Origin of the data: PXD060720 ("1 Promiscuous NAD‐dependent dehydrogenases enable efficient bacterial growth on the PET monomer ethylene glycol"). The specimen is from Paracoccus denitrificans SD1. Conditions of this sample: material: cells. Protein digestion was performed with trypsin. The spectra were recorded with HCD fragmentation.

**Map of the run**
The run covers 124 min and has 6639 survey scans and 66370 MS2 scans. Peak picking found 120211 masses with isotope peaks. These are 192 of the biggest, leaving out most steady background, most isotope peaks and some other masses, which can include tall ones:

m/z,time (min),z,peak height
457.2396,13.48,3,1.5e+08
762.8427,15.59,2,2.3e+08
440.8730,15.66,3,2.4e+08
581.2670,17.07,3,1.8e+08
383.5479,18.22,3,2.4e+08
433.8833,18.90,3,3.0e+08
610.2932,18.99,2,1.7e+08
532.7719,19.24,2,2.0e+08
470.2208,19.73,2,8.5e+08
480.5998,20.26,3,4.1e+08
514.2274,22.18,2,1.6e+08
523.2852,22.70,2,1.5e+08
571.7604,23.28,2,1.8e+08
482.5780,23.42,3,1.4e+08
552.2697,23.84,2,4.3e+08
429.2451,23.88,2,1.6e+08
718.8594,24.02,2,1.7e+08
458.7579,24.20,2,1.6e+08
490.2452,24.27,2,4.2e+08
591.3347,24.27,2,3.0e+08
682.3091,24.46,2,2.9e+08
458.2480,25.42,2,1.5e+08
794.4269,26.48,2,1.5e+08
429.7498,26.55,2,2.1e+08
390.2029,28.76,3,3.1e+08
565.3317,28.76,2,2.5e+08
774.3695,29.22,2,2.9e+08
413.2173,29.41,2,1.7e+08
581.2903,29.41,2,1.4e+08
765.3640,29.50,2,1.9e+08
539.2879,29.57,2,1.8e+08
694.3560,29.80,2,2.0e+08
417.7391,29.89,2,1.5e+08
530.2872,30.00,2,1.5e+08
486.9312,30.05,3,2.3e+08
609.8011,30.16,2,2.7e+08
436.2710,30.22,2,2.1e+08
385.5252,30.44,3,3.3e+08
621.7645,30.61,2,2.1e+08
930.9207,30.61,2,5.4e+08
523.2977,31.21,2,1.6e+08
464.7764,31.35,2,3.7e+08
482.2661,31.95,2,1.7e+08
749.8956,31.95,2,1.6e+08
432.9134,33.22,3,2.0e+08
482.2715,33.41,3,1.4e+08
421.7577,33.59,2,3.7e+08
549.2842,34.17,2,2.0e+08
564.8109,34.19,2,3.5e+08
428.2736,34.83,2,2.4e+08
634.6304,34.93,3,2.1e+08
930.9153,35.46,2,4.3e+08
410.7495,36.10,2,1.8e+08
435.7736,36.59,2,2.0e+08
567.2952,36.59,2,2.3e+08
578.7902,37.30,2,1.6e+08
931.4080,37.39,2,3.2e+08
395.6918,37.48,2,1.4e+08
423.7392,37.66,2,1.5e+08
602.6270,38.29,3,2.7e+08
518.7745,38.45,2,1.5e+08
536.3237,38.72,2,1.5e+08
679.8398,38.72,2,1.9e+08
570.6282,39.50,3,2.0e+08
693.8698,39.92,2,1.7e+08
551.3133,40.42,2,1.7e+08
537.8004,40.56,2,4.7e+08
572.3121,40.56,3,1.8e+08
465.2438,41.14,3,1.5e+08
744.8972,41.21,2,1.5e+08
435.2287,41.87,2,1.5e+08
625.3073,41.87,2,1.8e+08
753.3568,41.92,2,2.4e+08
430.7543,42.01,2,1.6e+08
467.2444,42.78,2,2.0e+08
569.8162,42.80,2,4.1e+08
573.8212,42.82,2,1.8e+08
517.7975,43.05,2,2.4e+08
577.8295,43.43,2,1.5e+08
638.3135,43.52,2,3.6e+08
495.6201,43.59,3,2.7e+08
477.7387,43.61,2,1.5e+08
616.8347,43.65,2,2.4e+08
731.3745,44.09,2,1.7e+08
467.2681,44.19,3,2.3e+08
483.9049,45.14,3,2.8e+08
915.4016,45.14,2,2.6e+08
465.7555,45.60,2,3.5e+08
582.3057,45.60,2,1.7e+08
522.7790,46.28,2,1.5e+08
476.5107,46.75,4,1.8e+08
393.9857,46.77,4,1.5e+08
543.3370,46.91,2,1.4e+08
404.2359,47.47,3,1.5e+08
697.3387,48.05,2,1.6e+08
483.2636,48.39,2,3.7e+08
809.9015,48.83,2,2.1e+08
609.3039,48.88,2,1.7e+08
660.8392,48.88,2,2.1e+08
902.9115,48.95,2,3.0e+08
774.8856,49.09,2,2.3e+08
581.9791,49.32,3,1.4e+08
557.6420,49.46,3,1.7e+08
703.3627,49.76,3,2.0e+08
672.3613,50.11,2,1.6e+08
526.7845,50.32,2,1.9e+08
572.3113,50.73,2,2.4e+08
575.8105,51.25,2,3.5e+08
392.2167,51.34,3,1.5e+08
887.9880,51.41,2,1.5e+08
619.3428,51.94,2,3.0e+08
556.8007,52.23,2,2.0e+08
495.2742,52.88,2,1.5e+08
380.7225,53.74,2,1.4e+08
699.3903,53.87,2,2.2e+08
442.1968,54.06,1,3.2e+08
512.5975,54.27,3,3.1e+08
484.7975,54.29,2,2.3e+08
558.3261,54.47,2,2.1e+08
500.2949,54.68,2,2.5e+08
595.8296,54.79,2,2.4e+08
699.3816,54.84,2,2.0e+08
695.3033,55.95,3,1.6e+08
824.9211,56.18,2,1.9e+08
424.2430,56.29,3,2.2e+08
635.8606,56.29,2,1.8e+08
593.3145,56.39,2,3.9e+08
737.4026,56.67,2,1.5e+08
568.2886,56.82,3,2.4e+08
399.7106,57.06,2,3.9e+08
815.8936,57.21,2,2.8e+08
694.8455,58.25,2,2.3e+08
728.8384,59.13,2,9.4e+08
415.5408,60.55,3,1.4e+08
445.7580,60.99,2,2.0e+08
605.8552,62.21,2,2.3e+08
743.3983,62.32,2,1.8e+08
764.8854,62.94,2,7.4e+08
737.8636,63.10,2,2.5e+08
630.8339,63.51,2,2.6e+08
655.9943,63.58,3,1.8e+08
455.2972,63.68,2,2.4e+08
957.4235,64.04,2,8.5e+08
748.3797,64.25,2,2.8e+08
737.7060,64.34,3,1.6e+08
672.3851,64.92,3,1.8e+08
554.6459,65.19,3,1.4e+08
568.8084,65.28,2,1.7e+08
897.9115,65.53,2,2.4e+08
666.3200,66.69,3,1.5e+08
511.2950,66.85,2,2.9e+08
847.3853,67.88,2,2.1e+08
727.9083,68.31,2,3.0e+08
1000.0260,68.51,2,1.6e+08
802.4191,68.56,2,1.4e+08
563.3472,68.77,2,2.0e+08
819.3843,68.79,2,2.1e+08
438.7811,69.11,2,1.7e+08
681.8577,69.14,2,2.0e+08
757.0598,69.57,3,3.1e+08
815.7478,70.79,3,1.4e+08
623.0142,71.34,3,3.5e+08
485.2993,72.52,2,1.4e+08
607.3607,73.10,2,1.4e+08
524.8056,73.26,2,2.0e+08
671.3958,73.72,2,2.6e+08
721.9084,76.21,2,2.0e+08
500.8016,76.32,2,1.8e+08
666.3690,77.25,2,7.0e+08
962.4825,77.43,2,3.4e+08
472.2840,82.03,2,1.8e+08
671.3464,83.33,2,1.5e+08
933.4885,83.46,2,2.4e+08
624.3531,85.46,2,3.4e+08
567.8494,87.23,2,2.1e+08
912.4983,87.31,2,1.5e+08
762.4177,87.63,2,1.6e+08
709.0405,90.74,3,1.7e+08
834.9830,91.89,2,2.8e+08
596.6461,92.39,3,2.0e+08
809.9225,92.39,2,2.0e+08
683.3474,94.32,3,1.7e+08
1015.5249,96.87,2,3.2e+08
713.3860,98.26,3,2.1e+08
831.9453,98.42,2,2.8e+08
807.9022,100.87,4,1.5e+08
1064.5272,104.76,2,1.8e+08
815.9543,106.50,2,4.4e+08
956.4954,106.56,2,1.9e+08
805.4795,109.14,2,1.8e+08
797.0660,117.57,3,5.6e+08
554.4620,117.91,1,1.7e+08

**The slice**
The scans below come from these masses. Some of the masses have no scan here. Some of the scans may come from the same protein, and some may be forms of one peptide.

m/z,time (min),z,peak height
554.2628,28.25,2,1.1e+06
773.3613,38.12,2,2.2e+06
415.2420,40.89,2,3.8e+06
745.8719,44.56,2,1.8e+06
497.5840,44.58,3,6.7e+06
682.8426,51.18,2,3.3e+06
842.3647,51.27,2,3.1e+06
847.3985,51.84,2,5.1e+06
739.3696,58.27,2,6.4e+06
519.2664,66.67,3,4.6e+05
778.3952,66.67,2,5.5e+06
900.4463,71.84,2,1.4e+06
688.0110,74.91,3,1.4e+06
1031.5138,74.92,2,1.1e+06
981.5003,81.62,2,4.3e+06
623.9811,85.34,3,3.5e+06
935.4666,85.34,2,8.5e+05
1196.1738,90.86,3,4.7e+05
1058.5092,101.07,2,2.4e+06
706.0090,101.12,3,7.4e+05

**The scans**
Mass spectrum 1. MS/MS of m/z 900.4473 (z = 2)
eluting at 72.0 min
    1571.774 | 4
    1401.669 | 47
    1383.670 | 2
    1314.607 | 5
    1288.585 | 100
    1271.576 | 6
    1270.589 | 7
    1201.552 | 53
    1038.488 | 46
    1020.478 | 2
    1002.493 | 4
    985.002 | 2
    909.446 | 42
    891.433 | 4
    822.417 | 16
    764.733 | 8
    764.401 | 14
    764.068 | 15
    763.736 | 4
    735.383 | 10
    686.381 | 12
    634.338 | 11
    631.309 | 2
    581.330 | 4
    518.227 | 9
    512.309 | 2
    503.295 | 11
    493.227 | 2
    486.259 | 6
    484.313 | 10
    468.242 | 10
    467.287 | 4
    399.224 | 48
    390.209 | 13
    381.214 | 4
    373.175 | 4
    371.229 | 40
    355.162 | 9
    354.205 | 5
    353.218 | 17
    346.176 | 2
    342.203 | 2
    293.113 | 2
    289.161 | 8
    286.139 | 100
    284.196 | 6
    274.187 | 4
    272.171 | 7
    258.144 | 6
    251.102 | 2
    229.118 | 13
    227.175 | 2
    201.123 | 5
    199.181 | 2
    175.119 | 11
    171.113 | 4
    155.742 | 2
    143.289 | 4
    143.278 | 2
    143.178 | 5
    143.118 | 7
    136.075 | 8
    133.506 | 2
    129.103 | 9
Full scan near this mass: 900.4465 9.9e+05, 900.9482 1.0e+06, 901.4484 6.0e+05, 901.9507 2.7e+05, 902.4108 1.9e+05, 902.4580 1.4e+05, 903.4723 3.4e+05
Peak labels:
* 1288.585 = y11
* 286.139 = b3
* 1201.552 = y10
* 399.224 = b4
* 1401.669 = y12
* 1038.488 = y9
* 909.446 = y8
* 371.229 = a4
* 822.417 = y7
* 229.118 = b2
* 390.209 = y3
* 175.119 = y1
* 634.338 = y5
* 503.295 = y4
* 735.383 = y6
* 484.313 = a5
* 136.075 = imm Y
* 289.161 = y2
* 143.118 = internal GL-CO
* 284.196 = internal GLL
* 258.144 = a3
* 201.123 = a2
* 581.330 = b6-H2O
* 171.113 = internal GL
* 1571.774 = y14
* 381.214 = b4-H2O
* 199.181 = internal LL-CO
* 512.309 = b5
* 1020.478 = y9-H2O
* 293.113 = internal YE
* 227.175 = internal LL
* 251.102 = internal SY
* 493.227 = internal LSYE
Best hit: IDGLLSYESSTMLTNR (high)
Source protein: TonB-dependent receptor (Pden_2610, A1B5A3)

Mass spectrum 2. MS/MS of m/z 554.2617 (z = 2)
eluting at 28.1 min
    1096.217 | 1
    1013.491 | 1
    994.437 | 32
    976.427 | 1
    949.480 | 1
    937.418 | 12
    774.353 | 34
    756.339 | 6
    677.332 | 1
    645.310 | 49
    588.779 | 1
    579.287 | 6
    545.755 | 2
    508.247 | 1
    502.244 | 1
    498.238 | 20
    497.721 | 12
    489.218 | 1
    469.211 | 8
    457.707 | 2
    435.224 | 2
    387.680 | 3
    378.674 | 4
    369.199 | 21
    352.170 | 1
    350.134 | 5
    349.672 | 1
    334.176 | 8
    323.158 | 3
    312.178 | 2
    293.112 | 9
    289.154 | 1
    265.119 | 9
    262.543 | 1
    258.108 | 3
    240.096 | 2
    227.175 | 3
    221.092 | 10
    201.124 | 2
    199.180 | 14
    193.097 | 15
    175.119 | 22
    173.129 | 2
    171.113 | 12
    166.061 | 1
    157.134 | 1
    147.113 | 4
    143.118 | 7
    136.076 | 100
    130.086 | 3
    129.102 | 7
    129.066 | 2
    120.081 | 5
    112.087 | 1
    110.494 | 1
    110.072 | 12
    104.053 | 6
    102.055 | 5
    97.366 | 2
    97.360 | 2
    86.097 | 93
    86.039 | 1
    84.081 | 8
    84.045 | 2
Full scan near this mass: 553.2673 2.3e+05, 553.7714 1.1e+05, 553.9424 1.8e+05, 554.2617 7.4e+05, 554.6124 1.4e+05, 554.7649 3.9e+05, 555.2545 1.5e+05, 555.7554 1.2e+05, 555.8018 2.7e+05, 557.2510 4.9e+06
Peak labels:
* 136.076 = imm Y
* 86.097 = imm L/I
* 645.310 = y5
* 774.353 = y6
* 994.437 = y8
* 175.119 = y1
* 369.199 = y3
* 498.238 = y4
* 193.097 = internal GY-CO
* 937.418 = y7
* 171.113 = b2
* 497.721 = y8²⁺
* 110.072 = imm H
* 221.092 = internal GY
* 265.119 = internal YE-CO
* 293.112 = internal YE
* 469.211 = y7²⁺
* 334.176 = b3
* 143.118 = a2
* 756.339 = y6-H2O
* 120.081 = imm F
* 350.134 = internal GYE
* 102.055 = imm E
* 378.674 = y6-H2O²⁺
* 387.680 = y6²⁺
* 323.158 = y5²⁺
* 84.045 = imm E-H2O
* 312.178 = y2
* 545.755 = precursor-NH3²⁺
* 112.087 = imm R-NH3
* 976.427 = y8-H2O
* 352.170 = y3-NH3
Best hit: LGYEFEGHR (high)
Source protein: TonB-dependent receptor (Pden_2610, A1B5A3)

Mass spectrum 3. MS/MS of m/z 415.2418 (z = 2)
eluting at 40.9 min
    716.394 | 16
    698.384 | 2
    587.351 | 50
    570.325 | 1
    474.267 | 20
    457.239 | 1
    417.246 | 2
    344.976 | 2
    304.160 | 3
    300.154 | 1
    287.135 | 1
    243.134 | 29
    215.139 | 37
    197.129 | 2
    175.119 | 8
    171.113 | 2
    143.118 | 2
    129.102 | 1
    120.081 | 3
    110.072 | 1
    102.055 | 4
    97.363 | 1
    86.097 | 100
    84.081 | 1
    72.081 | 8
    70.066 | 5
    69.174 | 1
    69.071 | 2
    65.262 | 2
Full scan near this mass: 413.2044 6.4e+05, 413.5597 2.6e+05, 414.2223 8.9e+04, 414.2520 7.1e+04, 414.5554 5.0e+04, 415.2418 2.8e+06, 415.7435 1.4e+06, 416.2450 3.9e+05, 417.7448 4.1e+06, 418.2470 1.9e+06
Peak labels:
* 86.097 = imm L/I
* 587.351 = y5
* 215.139 = a2
* 243.134 = b2
* 474.267 = y4
* 716.394 = y6
* 175.119 = y1
* 102.055 = imm E
* 304.160 = y2
* 698.384 = y6-H2O
* 417.246 = y3
* 143.118 = internal LG-CO
* 171.113 = internal LG
* 457.239 = y4-NH3
* 570.325 = y5-NH3
* 287.135 = y2-NH3
* 300.154 = internal ELG
Best hit: IELGLER (high)
Source protein: TonB-dependent receptor (Pden_2610, A1B5A3)

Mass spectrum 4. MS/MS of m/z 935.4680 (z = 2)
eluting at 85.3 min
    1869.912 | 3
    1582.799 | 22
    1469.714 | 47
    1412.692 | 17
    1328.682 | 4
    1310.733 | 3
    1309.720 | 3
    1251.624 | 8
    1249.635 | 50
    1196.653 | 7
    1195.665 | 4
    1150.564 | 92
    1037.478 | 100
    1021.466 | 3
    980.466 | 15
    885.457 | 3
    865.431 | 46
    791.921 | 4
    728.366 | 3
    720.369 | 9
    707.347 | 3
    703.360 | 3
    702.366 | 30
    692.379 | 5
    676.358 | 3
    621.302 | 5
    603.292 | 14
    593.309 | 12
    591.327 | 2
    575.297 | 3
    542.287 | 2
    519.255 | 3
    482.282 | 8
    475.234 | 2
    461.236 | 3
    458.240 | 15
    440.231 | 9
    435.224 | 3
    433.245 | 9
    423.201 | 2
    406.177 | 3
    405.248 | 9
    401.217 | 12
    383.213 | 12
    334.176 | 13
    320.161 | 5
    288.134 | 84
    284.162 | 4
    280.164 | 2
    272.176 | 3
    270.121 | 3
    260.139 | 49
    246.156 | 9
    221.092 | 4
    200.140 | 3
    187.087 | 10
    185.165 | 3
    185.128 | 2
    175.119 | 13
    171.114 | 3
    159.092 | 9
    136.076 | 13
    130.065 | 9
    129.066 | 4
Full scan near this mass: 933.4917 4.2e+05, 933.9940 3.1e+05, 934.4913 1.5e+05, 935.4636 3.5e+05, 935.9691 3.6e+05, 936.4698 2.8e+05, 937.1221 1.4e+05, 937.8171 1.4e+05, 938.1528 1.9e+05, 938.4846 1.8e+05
Peak labels:
* 1037.478 = y9
* 1150.564 = y10
* 288.134 = b2
* 1249.635 = y11
* 260.139 = a2
* 1469.714 = y13
* 865.431 = y7
* 702.366 = y6
* 1582.799 = y14
* 1412.692 = y12
* 458.240 = b4
* 980.466 = y8
* 603.292 = b5-H2O
* 136.076 = imm Y
* 175.119 = y1
* 334.176 = internal LGY
* 383.213 = y3
* 401.217 = b3
* 593.309 = a5
* 159.092 = imm W
* 246.156 = y2
* 440.231 = b4-H2O
* 720.369 = b6
* 433.245 = internal LGYV
* 482.282 = y4
* 621.302 = b5
* 692.379 = a6
* 320.161 = internal GYV
* 221.092 = internal GY
* 171.114 = internal LG
* 270.121 = b2-H2O
Best hit: TWLGYVIGDYGYVHAR (high)
Source protein: TonB-dependent receptor (Pden_2610, A1B5A3)

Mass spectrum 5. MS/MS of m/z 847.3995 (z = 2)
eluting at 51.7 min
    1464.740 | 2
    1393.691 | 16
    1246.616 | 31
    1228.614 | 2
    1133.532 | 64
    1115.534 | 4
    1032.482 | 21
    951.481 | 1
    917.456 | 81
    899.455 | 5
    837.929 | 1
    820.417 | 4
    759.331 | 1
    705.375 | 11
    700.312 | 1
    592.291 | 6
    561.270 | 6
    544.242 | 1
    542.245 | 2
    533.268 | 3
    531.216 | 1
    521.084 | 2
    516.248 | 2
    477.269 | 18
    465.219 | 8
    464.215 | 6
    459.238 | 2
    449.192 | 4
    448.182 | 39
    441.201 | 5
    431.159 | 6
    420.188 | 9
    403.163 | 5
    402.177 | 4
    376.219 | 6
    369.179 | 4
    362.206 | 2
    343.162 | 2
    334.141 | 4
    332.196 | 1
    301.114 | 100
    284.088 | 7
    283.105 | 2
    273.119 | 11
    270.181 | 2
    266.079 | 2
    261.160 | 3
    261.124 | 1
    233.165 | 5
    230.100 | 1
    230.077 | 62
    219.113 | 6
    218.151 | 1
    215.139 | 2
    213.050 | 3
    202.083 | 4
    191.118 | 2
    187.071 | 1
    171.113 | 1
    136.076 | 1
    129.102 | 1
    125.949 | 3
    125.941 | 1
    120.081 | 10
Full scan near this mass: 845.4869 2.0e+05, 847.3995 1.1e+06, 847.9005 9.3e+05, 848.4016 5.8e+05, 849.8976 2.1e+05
Peak labels:
* 301.114 = b3
* 917.456 = y9
* 1133.532 = y11
* 230.077 = b2
* 448.182 = b4
* 1246.616 = y12
* 1032.482 = y10
* 477.269 = y5
* 1393.691 = y13
* 273.119 = a3
* 705.375 = y7
* 120.081 = imm F
* 420.188 = a4
* 284.088 = b3-NH3
* 592.291 = y6
* 376.219 = y4
* 431.159 = b4-NH3
* 219.113 = internal AF
* 561.270 = b5
* 441.201 = internal DPDL
* 233.165 = internal FI-CO
* 899.455 = y9-H2O
* 820.417 = y8
* 334.141 = internal DAF
* 202.083 = a2
* 1115.534 = y11-H2O
* 261.160 = internal FI
* 213.050 = b2-NH3
* 533.268 = a5
* 1228.614 = y12-H2O
* 459.238 = y9²⁺
* 1464.740 = y14
* 283.105 = b3-H2O
* 191.118 = internal AF-CO
* 215.139 = internal IT
* 542.245 = internal PDLDT
* 362.206 = internal FIT
* 332.196 = internal AFI
* 187.071 = internal DA
* 129.102 = y1-H2O
* 544.242 = b5-NH3
* 759.331 = b7-H2O
* 218.151 = y2
Best hit: NDAFITDPDLDTGTAK (high)
Source protein: TonB-dependent receptor (Pden_2610, A1B5A3)

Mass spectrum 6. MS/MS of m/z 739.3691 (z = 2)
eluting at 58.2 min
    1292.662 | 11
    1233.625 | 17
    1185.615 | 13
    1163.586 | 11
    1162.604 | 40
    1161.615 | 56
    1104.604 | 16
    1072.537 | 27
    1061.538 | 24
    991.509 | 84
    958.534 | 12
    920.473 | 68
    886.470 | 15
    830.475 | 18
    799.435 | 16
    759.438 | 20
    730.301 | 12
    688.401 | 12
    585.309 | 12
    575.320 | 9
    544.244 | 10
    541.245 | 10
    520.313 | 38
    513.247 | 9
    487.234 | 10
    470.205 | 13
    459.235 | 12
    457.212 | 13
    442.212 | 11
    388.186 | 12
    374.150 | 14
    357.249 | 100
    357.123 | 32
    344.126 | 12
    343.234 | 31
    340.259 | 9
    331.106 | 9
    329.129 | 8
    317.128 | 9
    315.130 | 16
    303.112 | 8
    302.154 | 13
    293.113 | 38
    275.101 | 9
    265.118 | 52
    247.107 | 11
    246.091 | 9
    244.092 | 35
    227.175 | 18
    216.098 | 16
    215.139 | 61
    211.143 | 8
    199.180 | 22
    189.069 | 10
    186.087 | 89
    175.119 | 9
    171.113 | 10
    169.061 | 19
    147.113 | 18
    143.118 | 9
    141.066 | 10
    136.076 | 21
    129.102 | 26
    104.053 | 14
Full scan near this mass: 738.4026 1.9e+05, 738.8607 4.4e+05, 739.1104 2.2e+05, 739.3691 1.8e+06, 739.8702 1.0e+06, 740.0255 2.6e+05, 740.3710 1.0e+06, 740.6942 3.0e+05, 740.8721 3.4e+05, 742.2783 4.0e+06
Peak labels:
* 357.249 = y3
* 186.087 = b2
* 991.509 = y9
* 920.473 = y8
* 1161.615 = y11
* 520.313 = y4
* 244.092 = internal AGD
* 357.123 = b4-NH3
* 129.102 = y1-H2O
* 136.076 = imm Y
* 169.061 = b2-NH3
* 147.113 = y1
* 1104.604 = y10
* 104.053 = imm M
* 374.150 = b4
* 470.205 = b5-NH3
* 302.154 = internal MGL
* 459.235 = a5
* 1292.662 = y12
* 541.245 = b6-NH3
* 487.234 = b5
* 171.113 = internal GL
* 189.069 = internal MG
* 143.118 = internal GL-CO
* 246.091 = internal NM
* 317.128 = b3
* 211.143 = internal PL
* 303.112 = internal NMG
Best hit: ANMGLAGDEVYPLK (high)
Source protein: TonB-dependent receptor (Pden_2610, A1B5A3)

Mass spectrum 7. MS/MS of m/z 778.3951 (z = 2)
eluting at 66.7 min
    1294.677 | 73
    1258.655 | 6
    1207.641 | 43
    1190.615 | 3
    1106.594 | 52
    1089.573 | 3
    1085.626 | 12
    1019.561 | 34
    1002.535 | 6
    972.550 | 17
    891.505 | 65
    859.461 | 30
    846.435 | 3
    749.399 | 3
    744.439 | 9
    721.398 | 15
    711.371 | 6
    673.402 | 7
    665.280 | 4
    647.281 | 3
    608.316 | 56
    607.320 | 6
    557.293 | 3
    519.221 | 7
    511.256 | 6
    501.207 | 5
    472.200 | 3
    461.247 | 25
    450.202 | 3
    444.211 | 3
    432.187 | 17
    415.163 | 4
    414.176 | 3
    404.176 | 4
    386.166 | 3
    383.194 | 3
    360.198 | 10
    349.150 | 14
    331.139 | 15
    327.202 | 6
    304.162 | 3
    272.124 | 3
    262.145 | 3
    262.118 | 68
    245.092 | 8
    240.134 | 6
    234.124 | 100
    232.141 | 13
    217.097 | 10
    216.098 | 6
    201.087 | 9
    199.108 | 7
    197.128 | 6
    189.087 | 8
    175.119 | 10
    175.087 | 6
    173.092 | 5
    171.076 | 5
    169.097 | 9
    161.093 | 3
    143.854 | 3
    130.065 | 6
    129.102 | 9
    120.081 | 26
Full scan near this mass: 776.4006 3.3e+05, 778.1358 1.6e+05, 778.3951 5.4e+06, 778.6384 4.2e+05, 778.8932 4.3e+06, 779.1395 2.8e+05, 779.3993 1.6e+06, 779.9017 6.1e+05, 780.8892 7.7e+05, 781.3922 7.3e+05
Peak labels:
* 234.124 = a2
* 1294.677 = y12
* 262.118 = b2
* 891.505 = y8
* 608.316 = y5
* 1106.594 = y10
* 1207.641 = y11
* 1019.561 = y9
* 120.081 = imm F
* 461.247 = y4
* 432.187 = b4-H2O
* 721.398 = y6
* 331.139 = b3-H2O
* 349.150 = b3
* 232.141 = y2
* 360.198 = y3
* 175.119 = y1
* 189.087 = internal ST
* 245.092 = b2-NH3
* 519.221 = b5-H2O
* 216.098 = internal SQ
* 1002.535 = y9-NH3
* 171.076 = internal ST-H2O
* 404.176 = internal STSQ
* 1190.615 = y11-NH3
* 647.281 = b6-H2O
* 1089.573 = y10-NH3
* 450.202 = b4
* 161.093 = internal ST-CO
Best hit: NFSTSQIGIFTQGR (high)
Source protein: TonB-dependent receptor (Pden_2610, A1B5A3)

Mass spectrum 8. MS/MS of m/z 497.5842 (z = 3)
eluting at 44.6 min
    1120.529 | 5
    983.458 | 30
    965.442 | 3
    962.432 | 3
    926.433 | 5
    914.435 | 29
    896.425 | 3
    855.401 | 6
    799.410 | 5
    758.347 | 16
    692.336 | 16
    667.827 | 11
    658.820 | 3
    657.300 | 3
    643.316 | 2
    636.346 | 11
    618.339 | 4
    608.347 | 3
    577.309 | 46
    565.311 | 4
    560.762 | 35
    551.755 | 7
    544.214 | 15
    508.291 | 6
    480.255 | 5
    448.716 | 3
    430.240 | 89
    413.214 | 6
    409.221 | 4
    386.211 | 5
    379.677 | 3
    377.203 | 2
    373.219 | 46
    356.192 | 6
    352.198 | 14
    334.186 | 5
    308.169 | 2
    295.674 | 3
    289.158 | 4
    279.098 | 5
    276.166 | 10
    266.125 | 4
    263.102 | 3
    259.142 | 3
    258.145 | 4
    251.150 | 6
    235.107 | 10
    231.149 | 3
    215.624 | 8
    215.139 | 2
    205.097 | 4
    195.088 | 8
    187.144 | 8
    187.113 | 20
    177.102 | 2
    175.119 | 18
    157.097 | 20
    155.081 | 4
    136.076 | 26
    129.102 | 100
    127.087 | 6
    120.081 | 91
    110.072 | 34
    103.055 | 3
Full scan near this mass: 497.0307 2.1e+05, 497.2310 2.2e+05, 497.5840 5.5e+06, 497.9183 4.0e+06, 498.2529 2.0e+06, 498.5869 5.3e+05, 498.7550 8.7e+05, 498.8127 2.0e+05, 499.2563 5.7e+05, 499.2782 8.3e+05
Peak labels:
* 129.102 = a2
* 120.081 = imm F
* 430.240 = y4
* 577.309 = y5
* 373.219 = y3
* 560.762 = y10²⁺
* 110.072 = imm H
* 983.458 = y9
* 914.435 = b9
* 136.076 = imm Y
* 187.113 = y3²⁺
* 157.097 = b2
* 175.119 = y1
* 692.336 = y6
* 352.198 = internal TLH
* 636.346 = b7
* 667.827 = y12²⁺
* 276.166 = y2
* 235.107 = internal AY
* 187.144 = internal TL-CO
* 215.624 = y4²⁺
* 195.088 = internal HG
* 551.755 = y10-H2O²⁺
* 508.291 = b5
* 413.214 = y4-NH3
* 127.087 = internal GP-CO
* 855.401 = y7
* 356.192 = y3-NH3
* 251.150 = internal LH
* 926.433 = y8
* 799.410 = b8
* 279.098 = internal YD
* 334.186 = internal TLH-H2O
* 289.158 = y5²⁺
* 565.311 = b6
* 258.145 = b3
* 266.125 = internal HGA
* 205.097 = internal FG
* 155.081 = internal GP
* 618.339 = b7-H2O
* 409.221 = internal TLHG
* 658.820 = b13²⁺
* 608.347 = a7
* 965.442 = y9-H2O
* 448.716 = b9-H2O²⁺
* 896.425 = b9-H2O
* 259.142 = y2-NH3
* 263.102 = internal DF
* 177.102 = internal FG-CO
* 308.169 = internal LHG
* 215.139 = internal TL
Best hit: GVTLHGAYDFGPTR (high)
Source protein: TonB-dependent receptor (Pden_2610, A1B5A3)

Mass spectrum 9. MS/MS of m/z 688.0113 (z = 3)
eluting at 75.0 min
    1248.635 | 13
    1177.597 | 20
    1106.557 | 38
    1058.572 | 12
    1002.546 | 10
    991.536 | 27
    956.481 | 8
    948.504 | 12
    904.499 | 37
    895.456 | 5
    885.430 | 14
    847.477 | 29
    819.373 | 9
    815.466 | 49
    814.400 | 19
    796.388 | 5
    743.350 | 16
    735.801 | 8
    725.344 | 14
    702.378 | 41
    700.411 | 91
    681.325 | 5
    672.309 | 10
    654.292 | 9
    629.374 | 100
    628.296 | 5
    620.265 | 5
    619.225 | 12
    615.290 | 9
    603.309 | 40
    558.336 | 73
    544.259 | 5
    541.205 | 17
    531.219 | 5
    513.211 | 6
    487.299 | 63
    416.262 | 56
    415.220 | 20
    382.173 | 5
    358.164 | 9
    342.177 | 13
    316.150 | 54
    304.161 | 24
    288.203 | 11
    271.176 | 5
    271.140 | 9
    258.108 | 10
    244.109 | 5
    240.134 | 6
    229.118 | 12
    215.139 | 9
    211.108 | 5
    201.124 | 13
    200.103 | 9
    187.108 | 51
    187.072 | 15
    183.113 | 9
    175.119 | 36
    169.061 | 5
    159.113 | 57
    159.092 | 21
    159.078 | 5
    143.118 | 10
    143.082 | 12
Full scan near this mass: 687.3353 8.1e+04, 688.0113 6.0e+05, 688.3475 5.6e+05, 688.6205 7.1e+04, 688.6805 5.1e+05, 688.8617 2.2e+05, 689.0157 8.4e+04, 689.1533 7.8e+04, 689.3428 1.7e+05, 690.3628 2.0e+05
Peak labels:
* 629.374 = y7
* 700.411 = y8
* 558.336 = y6
* 487.299 = y5
* 159.113 = a2
* 416.262 = y4
* 316.150 = b3
* 187.108 = b2
* 1106.557 = y12
* 904.499 = y10
* 175.119 = y1
* 847.477 = y9
* 991.536 = y11
* 1177.597 = y13
* 415.220 = b4
* 814.400 = b9
* 743.350 = b8
* 187.072 = internal AD
* 725.344 = b8-H2O
* 885.430 = b10
* 1248.635 = y14
* 201.124 = internal VE-CO
* 143.082 = internal AA
* 229.118 = internal VE
* 288.203 = y2
* 258.108 = internal EAG
* 271.140 = internal AGAA
* 358.164 = internal EVE
* 200.103 = internal AGA
* 796.388 = b9-H2O
* 271.176 = y2-NH3
* 159.078 = internal AD-CO
* 211.108 = internal VE-H2O
* 544.259 = b5
Best hit: SVEVEAGAAAADSGFAAAAGALR (high)
Source protein: TonB-dependent receptor (Pden_2610, A1B5A3)

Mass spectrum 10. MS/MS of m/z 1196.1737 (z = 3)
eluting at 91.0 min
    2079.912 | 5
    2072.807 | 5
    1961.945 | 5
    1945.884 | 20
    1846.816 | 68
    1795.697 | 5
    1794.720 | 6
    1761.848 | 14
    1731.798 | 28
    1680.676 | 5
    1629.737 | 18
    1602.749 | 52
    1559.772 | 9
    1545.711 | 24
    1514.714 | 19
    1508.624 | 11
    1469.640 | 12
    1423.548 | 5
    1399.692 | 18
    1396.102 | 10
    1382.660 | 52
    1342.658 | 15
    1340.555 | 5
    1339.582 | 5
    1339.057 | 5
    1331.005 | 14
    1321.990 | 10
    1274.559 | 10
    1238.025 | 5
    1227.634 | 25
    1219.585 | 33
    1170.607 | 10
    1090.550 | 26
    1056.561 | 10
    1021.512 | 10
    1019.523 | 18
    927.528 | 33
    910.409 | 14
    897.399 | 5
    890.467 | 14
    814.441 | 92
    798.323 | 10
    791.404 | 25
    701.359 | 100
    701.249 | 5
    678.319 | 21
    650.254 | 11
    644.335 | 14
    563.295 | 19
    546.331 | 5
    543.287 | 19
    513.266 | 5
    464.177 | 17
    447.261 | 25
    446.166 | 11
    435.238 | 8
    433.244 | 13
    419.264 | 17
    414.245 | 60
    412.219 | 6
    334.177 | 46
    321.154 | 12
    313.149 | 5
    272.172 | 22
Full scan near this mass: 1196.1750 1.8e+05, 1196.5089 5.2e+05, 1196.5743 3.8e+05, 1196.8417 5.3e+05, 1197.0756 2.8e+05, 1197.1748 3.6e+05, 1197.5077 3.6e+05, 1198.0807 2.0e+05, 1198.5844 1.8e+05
Peak labels:
* 701.359 = y7
* 814.441 = y8
* 414.245 = y4
* 1382.660 = y14-NH3
* 927.528 = y9
* 1227.634 = y12
* 543.287 = y5
* 1514.714 = y15
* 1399.692 = y14
* 1629.737 = y16
* 464.177 = b5
* 1342.658 = y13
* 910.409 = b8
* 644.335 = y6
* 446.166 = b5-H2O
* 1508.624 = b14
* 650.254 = b6
* 1170.607 = y11
* 1056.561 = y10
* 1321.990 = b25-NH3²⁺
* 1794.720 = b17
* 1238.025 = y24²⁺
* 2072.807 = b19
* 1680.676 = b16
* 1339.057 = y26²⁺
Best hit: SGGFDWFIMAHGSDGDNYDN(+0.98)GDGNEILGTEPAAR (high)
Source protein: TonB-dependent receptor (Pden_2610, A1B5A3)

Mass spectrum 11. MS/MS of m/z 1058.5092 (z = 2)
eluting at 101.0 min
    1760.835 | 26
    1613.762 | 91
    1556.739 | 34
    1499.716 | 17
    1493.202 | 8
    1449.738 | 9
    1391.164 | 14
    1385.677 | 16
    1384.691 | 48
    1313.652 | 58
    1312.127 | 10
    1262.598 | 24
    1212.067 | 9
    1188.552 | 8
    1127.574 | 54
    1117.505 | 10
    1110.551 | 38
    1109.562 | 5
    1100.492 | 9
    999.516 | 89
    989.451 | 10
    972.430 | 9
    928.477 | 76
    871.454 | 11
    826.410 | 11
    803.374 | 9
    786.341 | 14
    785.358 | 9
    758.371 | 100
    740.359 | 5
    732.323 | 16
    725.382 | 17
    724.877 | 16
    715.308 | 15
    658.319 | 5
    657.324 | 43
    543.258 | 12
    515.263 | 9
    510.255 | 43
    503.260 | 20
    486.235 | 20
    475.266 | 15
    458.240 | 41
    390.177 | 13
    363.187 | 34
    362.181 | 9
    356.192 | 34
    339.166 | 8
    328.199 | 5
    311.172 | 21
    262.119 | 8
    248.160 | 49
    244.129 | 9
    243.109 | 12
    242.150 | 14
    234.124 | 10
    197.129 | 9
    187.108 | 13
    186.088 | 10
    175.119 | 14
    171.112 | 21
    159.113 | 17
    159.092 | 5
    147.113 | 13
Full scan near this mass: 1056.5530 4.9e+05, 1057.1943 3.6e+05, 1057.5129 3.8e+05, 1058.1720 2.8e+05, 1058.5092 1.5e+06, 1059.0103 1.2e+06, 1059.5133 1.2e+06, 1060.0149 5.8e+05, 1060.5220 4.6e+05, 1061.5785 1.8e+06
Peak labels:
* 758.371 = y6
* 1613.762 = y15
* 999.516 = y9
* 928.477 = y8
* 1313.652 = y11
* 1127.574 = y10
* 248.160 = y2
* 1384.691 = y12
* 510.255 = y4
* 657.324 = y5
* 1110.551 = y10-NH3
* 363.187 = y3
* 356.192 = b4
* 1556.739 = y14
* 1760.835 = y16
* 171.112 = b2
* 503.260 = b5
* 486.235 = b5-NH3
* 1499.716 = y13
* 475.266 = a5
* 715.308 = b8-NH3
* 786.341 = b9-NH3
* 242.150 = b3
* 147.113 = y1
* 390.177 = internal GANF
* 243.109 = internal GAN
* 543.258 = b6-NH3
* 871.454 = y7
* 1117.505 = b11
* 989.451 = b10
* 186.088 = internal AN
* 234.124 = internal NF-CO
* 803.374 = b9
* 785.358 = b9-H2O
* 262.119 = internal NF
* 1188.552 = b12
* 339.166 = b4-NH3
* 159.092 = imm W
* 740.359 = y6-H2O
* 328.199 = a4
* 1109.562 = y10-H2O
Best hit: LGANFGGDAWQAGITFFDTK (high)
Source protein: TonB-dependent receptor (Pden_2610, A1B5A3)

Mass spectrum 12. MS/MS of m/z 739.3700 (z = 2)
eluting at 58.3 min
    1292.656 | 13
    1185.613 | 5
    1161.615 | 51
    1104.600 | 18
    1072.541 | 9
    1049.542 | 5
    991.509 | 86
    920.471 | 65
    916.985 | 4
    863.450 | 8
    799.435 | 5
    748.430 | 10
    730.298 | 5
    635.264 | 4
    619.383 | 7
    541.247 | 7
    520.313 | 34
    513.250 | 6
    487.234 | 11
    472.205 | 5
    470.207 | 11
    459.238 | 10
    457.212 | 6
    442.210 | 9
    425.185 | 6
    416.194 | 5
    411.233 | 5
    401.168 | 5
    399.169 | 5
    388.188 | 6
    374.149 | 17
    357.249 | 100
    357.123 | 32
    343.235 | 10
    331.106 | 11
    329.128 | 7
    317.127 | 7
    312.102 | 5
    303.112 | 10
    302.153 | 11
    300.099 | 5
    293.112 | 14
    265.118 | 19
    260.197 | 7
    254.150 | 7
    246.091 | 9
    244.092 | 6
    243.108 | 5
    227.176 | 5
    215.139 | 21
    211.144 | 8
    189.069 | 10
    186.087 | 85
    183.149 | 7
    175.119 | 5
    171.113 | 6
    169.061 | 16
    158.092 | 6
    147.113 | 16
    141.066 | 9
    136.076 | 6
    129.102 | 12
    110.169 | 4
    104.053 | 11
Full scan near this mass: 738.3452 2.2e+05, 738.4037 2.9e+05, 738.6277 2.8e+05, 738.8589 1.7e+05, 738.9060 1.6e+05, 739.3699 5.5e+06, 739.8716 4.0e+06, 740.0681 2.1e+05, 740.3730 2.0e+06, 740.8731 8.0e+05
Same precursor as scan 6 and at about the same time. The peaks in common include scan 6's y1, y3, y4, y8, y9, y10, y11 and y12.
Peak labels:
* 357.249 = y3
* 991.509 = y9
* 186.087 = b2
* 920.471 = y8
* 1161.615 = y11
* 520.313 = y4
* 357.123 = b4-NH3
* 1104.600 = y10
* 374.149 = b4
* 169.061 = b2-NH3
* 147.113 = y1
* 1292.656 = y12
* 129.102 = y1-H2O
* 470.207 = b5-NH3
* 302.153 = internal MGL
* 487.234 = b5
* 104.053 = imm M
* 459.238 = a5
* 189.069 = internal MG
* 303.112 = internal NMG
* 748.430 = y6
* 246.091 = internal NM
* 863.450 = y7
* 211.144 = internal PL
* 260.197 = y2
* 541.247 = b6-NH3
* 317.127 = b3
* 619.383 = y5
* 183.149 = internal PL-CO
* 136.076 = imm Y
* 171.113 = internal GL
* 244.092 = internal AGD
* 158.092 = a2
* 401.168 = internal GDEV
* 416.194 = internal NMGL
* 300.099 = b3-NH3
Best hit: ANMGLAGDEVYPLK (high)
Source protein: TonB-dependent receptor (Pden_2610, A1B5A3)

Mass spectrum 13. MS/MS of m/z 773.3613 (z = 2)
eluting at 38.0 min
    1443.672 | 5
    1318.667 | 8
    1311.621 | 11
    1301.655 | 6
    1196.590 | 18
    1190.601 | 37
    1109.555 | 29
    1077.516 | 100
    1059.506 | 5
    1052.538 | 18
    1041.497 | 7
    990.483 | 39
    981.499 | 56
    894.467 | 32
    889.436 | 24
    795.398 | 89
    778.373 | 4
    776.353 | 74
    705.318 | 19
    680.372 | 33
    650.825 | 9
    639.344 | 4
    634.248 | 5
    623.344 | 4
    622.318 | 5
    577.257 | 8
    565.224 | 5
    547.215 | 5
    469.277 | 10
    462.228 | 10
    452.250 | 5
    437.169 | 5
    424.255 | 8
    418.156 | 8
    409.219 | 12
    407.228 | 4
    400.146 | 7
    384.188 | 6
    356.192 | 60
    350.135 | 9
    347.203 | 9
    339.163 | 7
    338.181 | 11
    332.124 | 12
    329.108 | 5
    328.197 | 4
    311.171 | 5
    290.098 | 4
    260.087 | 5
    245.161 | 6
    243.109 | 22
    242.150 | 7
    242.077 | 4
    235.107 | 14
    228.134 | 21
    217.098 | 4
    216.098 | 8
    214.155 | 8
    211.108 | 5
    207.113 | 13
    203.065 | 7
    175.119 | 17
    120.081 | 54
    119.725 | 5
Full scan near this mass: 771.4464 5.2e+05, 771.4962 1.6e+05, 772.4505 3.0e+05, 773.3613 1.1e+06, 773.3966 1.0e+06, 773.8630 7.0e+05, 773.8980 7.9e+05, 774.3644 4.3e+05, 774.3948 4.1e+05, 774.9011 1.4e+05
Peak labels:
* 795.398 = y7
* 981.499 = y9
* 120.081 = imm F
* 680.372 = y6
* 894.467 = y8
* 1109.555 = y11
* 1052.538 = y10
* 1196.590 = y12
* 175.119 = y1
* 235.107 = b2
* 207.113 = a2
* 409.219 = y3
* 332.124 = b3-H2O
* 1311.621 = y13
* 338.181 = y2
* 350.135 = b3
* 216.098 = internal SGA
* 203.065 = internal SD
* 437.169 = b4
* 565.224 = b6
* 260.087 = internal DSG
* 547.215 = b6-H2O
* 634.248 = b7-H2O
* 290.098 = internal SDS
* 217.098 = b2-H2O
* 242.077 = internal DSG-H2O
* 623.344 = y5
* 778.373 = y7-NH3
Best hit: FSDSGASVN(+0.98)GTIAYR (high)
Source protein: TonB-dependent receptor (Pden_2610, A1B5A3)

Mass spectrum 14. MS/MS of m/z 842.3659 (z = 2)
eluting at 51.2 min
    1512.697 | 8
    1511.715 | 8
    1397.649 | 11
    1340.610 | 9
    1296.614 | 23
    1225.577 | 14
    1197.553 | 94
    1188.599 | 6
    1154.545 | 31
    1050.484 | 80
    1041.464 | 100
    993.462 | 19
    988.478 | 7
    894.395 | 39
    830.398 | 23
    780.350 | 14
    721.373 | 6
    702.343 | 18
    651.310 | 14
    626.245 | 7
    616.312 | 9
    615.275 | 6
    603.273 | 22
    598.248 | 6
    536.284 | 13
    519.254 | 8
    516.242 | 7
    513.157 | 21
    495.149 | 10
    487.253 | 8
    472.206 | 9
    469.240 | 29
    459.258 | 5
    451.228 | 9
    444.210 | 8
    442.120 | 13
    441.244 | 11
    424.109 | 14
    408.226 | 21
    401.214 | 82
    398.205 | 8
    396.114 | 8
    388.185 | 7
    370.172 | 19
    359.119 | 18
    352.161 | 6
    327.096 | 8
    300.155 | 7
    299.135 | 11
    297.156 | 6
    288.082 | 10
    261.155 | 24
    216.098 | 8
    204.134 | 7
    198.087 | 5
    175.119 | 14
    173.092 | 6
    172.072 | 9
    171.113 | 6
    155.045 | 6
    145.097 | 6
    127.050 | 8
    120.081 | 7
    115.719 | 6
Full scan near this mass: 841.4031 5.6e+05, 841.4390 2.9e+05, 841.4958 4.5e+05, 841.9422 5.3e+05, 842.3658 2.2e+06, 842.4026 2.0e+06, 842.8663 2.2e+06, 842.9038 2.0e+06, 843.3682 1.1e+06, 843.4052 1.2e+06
Peak labels:
* 1041.464 = y9
* 894.395 = y8
* 1154.545 = y10
* 261.155 = y3
* 408.226 = y4
* 513.157 = b6-NH3
* 359.119 = internal NED
* 651.310 = y6
* 1225.577 = y11
* 780.350 = y7
* 442.120 = b5-NH3
* 536.284 = y5
* 288.082 = internal N(+0.98)GD
* 1340.610 = y12
* 172.072 = b2
* 327.096 = b4-NH3
* 519.254 = y5-NH3
* 204.134 = y2
* 626.245 = b7-NH3
* 300.155 = internal DAI
* 120.081 = imm F
* 155.045 = b2-NH3
Best hit: GNN(+0.98)GDAIFNEDQFGGK (fairly high)
Source protein: TonB-dependent receptor (Pden_2610, A1B5A3)

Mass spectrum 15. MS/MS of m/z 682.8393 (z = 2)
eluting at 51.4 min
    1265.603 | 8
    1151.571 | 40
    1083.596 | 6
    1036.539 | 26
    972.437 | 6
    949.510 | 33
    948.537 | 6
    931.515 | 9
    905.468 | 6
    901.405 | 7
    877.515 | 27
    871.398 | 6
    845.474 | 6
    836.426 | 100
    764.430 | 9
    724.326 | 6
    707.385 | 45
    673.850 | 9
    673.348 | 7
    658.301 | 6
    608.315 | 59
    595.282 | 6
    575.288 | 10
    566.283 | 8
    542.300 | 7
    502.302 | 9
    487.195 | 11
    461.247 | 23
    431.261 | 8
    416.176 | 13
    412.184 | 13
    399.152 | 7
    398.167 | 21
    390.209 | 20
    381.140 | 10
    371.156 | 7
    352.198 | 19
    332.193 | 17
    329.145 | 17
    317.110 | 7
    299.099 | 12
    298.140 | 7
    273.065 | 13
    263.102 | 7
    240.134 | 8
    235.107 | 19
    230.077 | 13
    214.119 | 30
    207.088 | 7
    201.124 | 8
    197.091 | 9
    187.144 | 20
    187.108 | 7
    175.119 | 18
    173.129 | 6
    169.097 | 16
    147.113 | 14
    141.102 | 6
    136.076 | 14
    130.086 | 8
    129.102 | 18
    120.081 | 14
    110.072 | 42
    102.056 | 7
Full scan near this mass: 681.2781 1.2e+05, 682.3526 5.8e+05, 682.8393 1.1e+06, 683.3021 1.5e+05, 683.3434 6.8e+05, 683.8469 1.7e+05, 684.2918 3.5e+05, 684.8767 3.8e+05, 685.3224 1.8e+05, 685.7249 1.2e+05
Peak labels:
* 836.426 = y8
* 608.315 = y6
* 707.385 = y7
* 1151.571 = y11
* 949.510 = y9
* 214.119 = b2
* 1036.539 = y10
* 461.247 = y5
* 398.167 = b4-H2O
* 390.209 = y4
* 175.119 = y1
* 329.145 = b3
* 120.081 = imm F
* 230.077 = internal ND
* 416.176 = b4
* 299.099 = internal NDS-H2O
* 197.091 = b2-NH3
* 201.124 = internal SI
* 1265.603 = y12
* 317.110 = internal NDS
* 399.152 = b4-NH3
* 102.056 = imm E
* 173.129 = internal SI-CO
* 658.301 = b6
Best hit: VNDSIEVFAGASR (fairly high)
Source protein: TonB-dependent receptor (Pden_2610, A1B5A3)

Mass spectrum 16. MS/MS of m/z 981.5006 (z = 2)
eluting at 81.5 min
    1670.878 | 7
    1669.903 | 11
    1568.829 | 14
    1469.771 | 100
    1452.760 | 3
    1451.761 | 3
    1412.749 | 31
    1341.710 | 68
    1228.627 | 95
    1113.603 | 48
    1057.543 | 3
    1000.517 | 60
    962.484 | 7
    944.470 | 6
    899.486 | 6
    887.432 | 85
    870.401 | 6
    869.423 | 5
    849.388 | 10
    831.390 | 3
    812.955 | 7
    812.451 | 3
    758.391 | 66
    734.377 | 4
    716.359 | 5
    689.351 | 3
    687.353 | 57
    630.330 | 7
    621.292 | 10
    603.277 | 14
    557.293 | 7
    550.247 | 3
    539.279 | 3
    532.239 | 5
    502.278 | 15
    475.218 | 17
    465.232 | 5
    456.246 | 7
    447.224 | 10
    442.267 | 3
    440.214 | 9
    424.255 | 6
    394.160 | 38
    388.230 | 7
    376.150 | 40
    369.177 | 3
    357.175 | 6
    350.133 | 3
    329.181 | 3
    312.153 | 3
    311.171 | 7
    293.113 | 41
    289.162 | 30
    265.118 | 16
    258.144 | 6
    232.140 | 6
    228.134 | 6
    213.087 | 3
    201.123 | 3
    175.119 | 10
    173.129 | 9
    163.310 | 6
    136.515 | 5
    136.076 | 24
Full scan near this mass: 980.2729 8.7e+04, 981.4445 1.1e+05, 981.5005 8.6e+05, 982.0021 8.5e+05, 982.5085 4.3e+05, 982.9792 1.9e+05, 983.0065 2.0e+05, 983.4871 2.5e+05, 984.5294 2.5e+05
Peak labels:
* 1469.771 = y15
* 1228.627 = y12
* 887.432 = y9
* 1341.710 = y13
* 758.391 = y8
* 1000.517 = y10
* 687.353 = y7
* 1113.603 = y11
* 293.113 = b2
* 376.150 = b3-H2O
* 394.160 = b3
* 1412.749 = y14
* 289.162 = y3
* 136.076 = imm Y
* 475.218 = b4-H2O
* 265.118 = a2
* 502.278 = y5
* 1568.829 = y16
* 603.277 = b6-H2O
* 175.119 = y1
* 621.292 = b6
* 173.129 = internal TV-CO
* 630.330 = y6
* 388.230 = y4
* 962.484 = b9
* 357.175 = internal GALD
* 228.134 = internal VGA
* 870.401 = y9-NH3
* 944.470 = b9-H2O
* 232.140 = y2
* 258.144 = internal TVG
* 716.359 = b7-H2O
* 869.423 = y9-H2O
* 532.239 = b5-H2O
* 734.377 = b7
* 329.181 = internal TVGA
* 831.390 = b8-H2O
* 550.247 = b5
* 1452.760 = y15-H2O+i
* 201.123 = internal TV
* 1451.761 = y15-H2O
Best hit: YETVGALDLLEAGQNVGGR (high)
Source protein: TonB-dependent receptor (Pden_2610, A1B5A3)

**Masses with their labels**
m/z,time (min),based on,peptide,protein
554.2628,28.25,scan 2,LGYEFEGHR,TonB-dependent receptor (A1B5A3)
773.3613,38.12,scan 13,FSDSGASVN(+0.98)GTIAYR,TonB-dependent receptor (A1B5A3)
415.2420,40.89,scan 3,IELGLER,TonB-dependent receptor (A1B5A3)
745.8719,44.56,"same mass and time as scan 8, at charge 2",GVTLHGAYDFGPTR,TonB-dependent receptor (A1B5A3)
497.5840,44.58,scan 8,GVTLHGAYDFGPTR,TonB-dependent receptor (A1B5A3)
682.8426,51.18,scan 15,VNDSIEVFAGASR,TonB-dependent receptor (A1B5A3)
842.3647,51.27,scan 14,GNN(+0.98)GDAIFNEDQFGGK,TonB-dependent receptor (A1B5A3)
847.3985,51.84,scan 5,NDAFITDPDLDTGTAK,TonB-dependent receptor (A1B5A3)
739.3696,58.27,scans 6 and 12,ANMGLAGDEVYPLK,TonB-dependent receptor (A1B5A3)
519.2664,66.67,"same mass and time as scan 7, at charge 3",NFSTSQIGIFTQGR,TonB-dependent receptor (A1B5A3)
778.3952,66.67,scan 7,NFSTSQIGIFTQGR,TonB-dependent receptor (A1B5A3)
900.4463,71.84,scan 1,IDGLLSYESSTMLTNR,TonB-dependent receptor (A1B5A3)
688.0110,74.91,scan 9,SVEVEAGAAAADSGFAAAAGALR,TonB-dependent receptor (A1B5A3)
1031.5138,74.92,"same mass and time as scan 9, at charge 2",SVEVEAGAAAADSGFAAAAGALR,TonB-dependent receptor (A1B5A3)
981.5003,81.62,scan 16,YETVGALDLLEAGQNVGGR,TonB-dependent receptor (A1B5A3)
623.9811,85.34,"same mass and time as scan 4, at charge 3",TWLGYVIGDYGYVHAR,TonB-dependent receptor (A1B5A3)
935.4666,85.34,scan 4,TWLGYVIGDYGYVHAR,TonB-dependent receptor (A1B5A3)
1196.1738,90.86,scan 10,SGGFDWFIMAHGSDGDNYDN(+0.98)GDGNEILGTEPAAR,TonB-dependent receptor (A1B5A3)
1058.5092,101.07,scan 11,LGANFGGDAWQAGITFFDTK,TonB-dependent receptor (A1B5A3)
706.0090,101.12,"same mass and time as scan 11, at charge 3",LGANFGGDAWQAGITFFDTK,TonB-dependent receptor (A1B5A3)

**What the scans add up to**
- Scans 1, 2, 3, 4, 5, 6, 7, 8, 9, 10, 11, 12, 13, 14, 15 and 16: 15 peptides of TonB-dependent receptor (Pden_2610, A1B5A3). These scans cover residues 129-170, 192-225, 231-246, 257-270, 313-328, 368-381, 409-468, 472-507 and 515-528 of its 665 residues.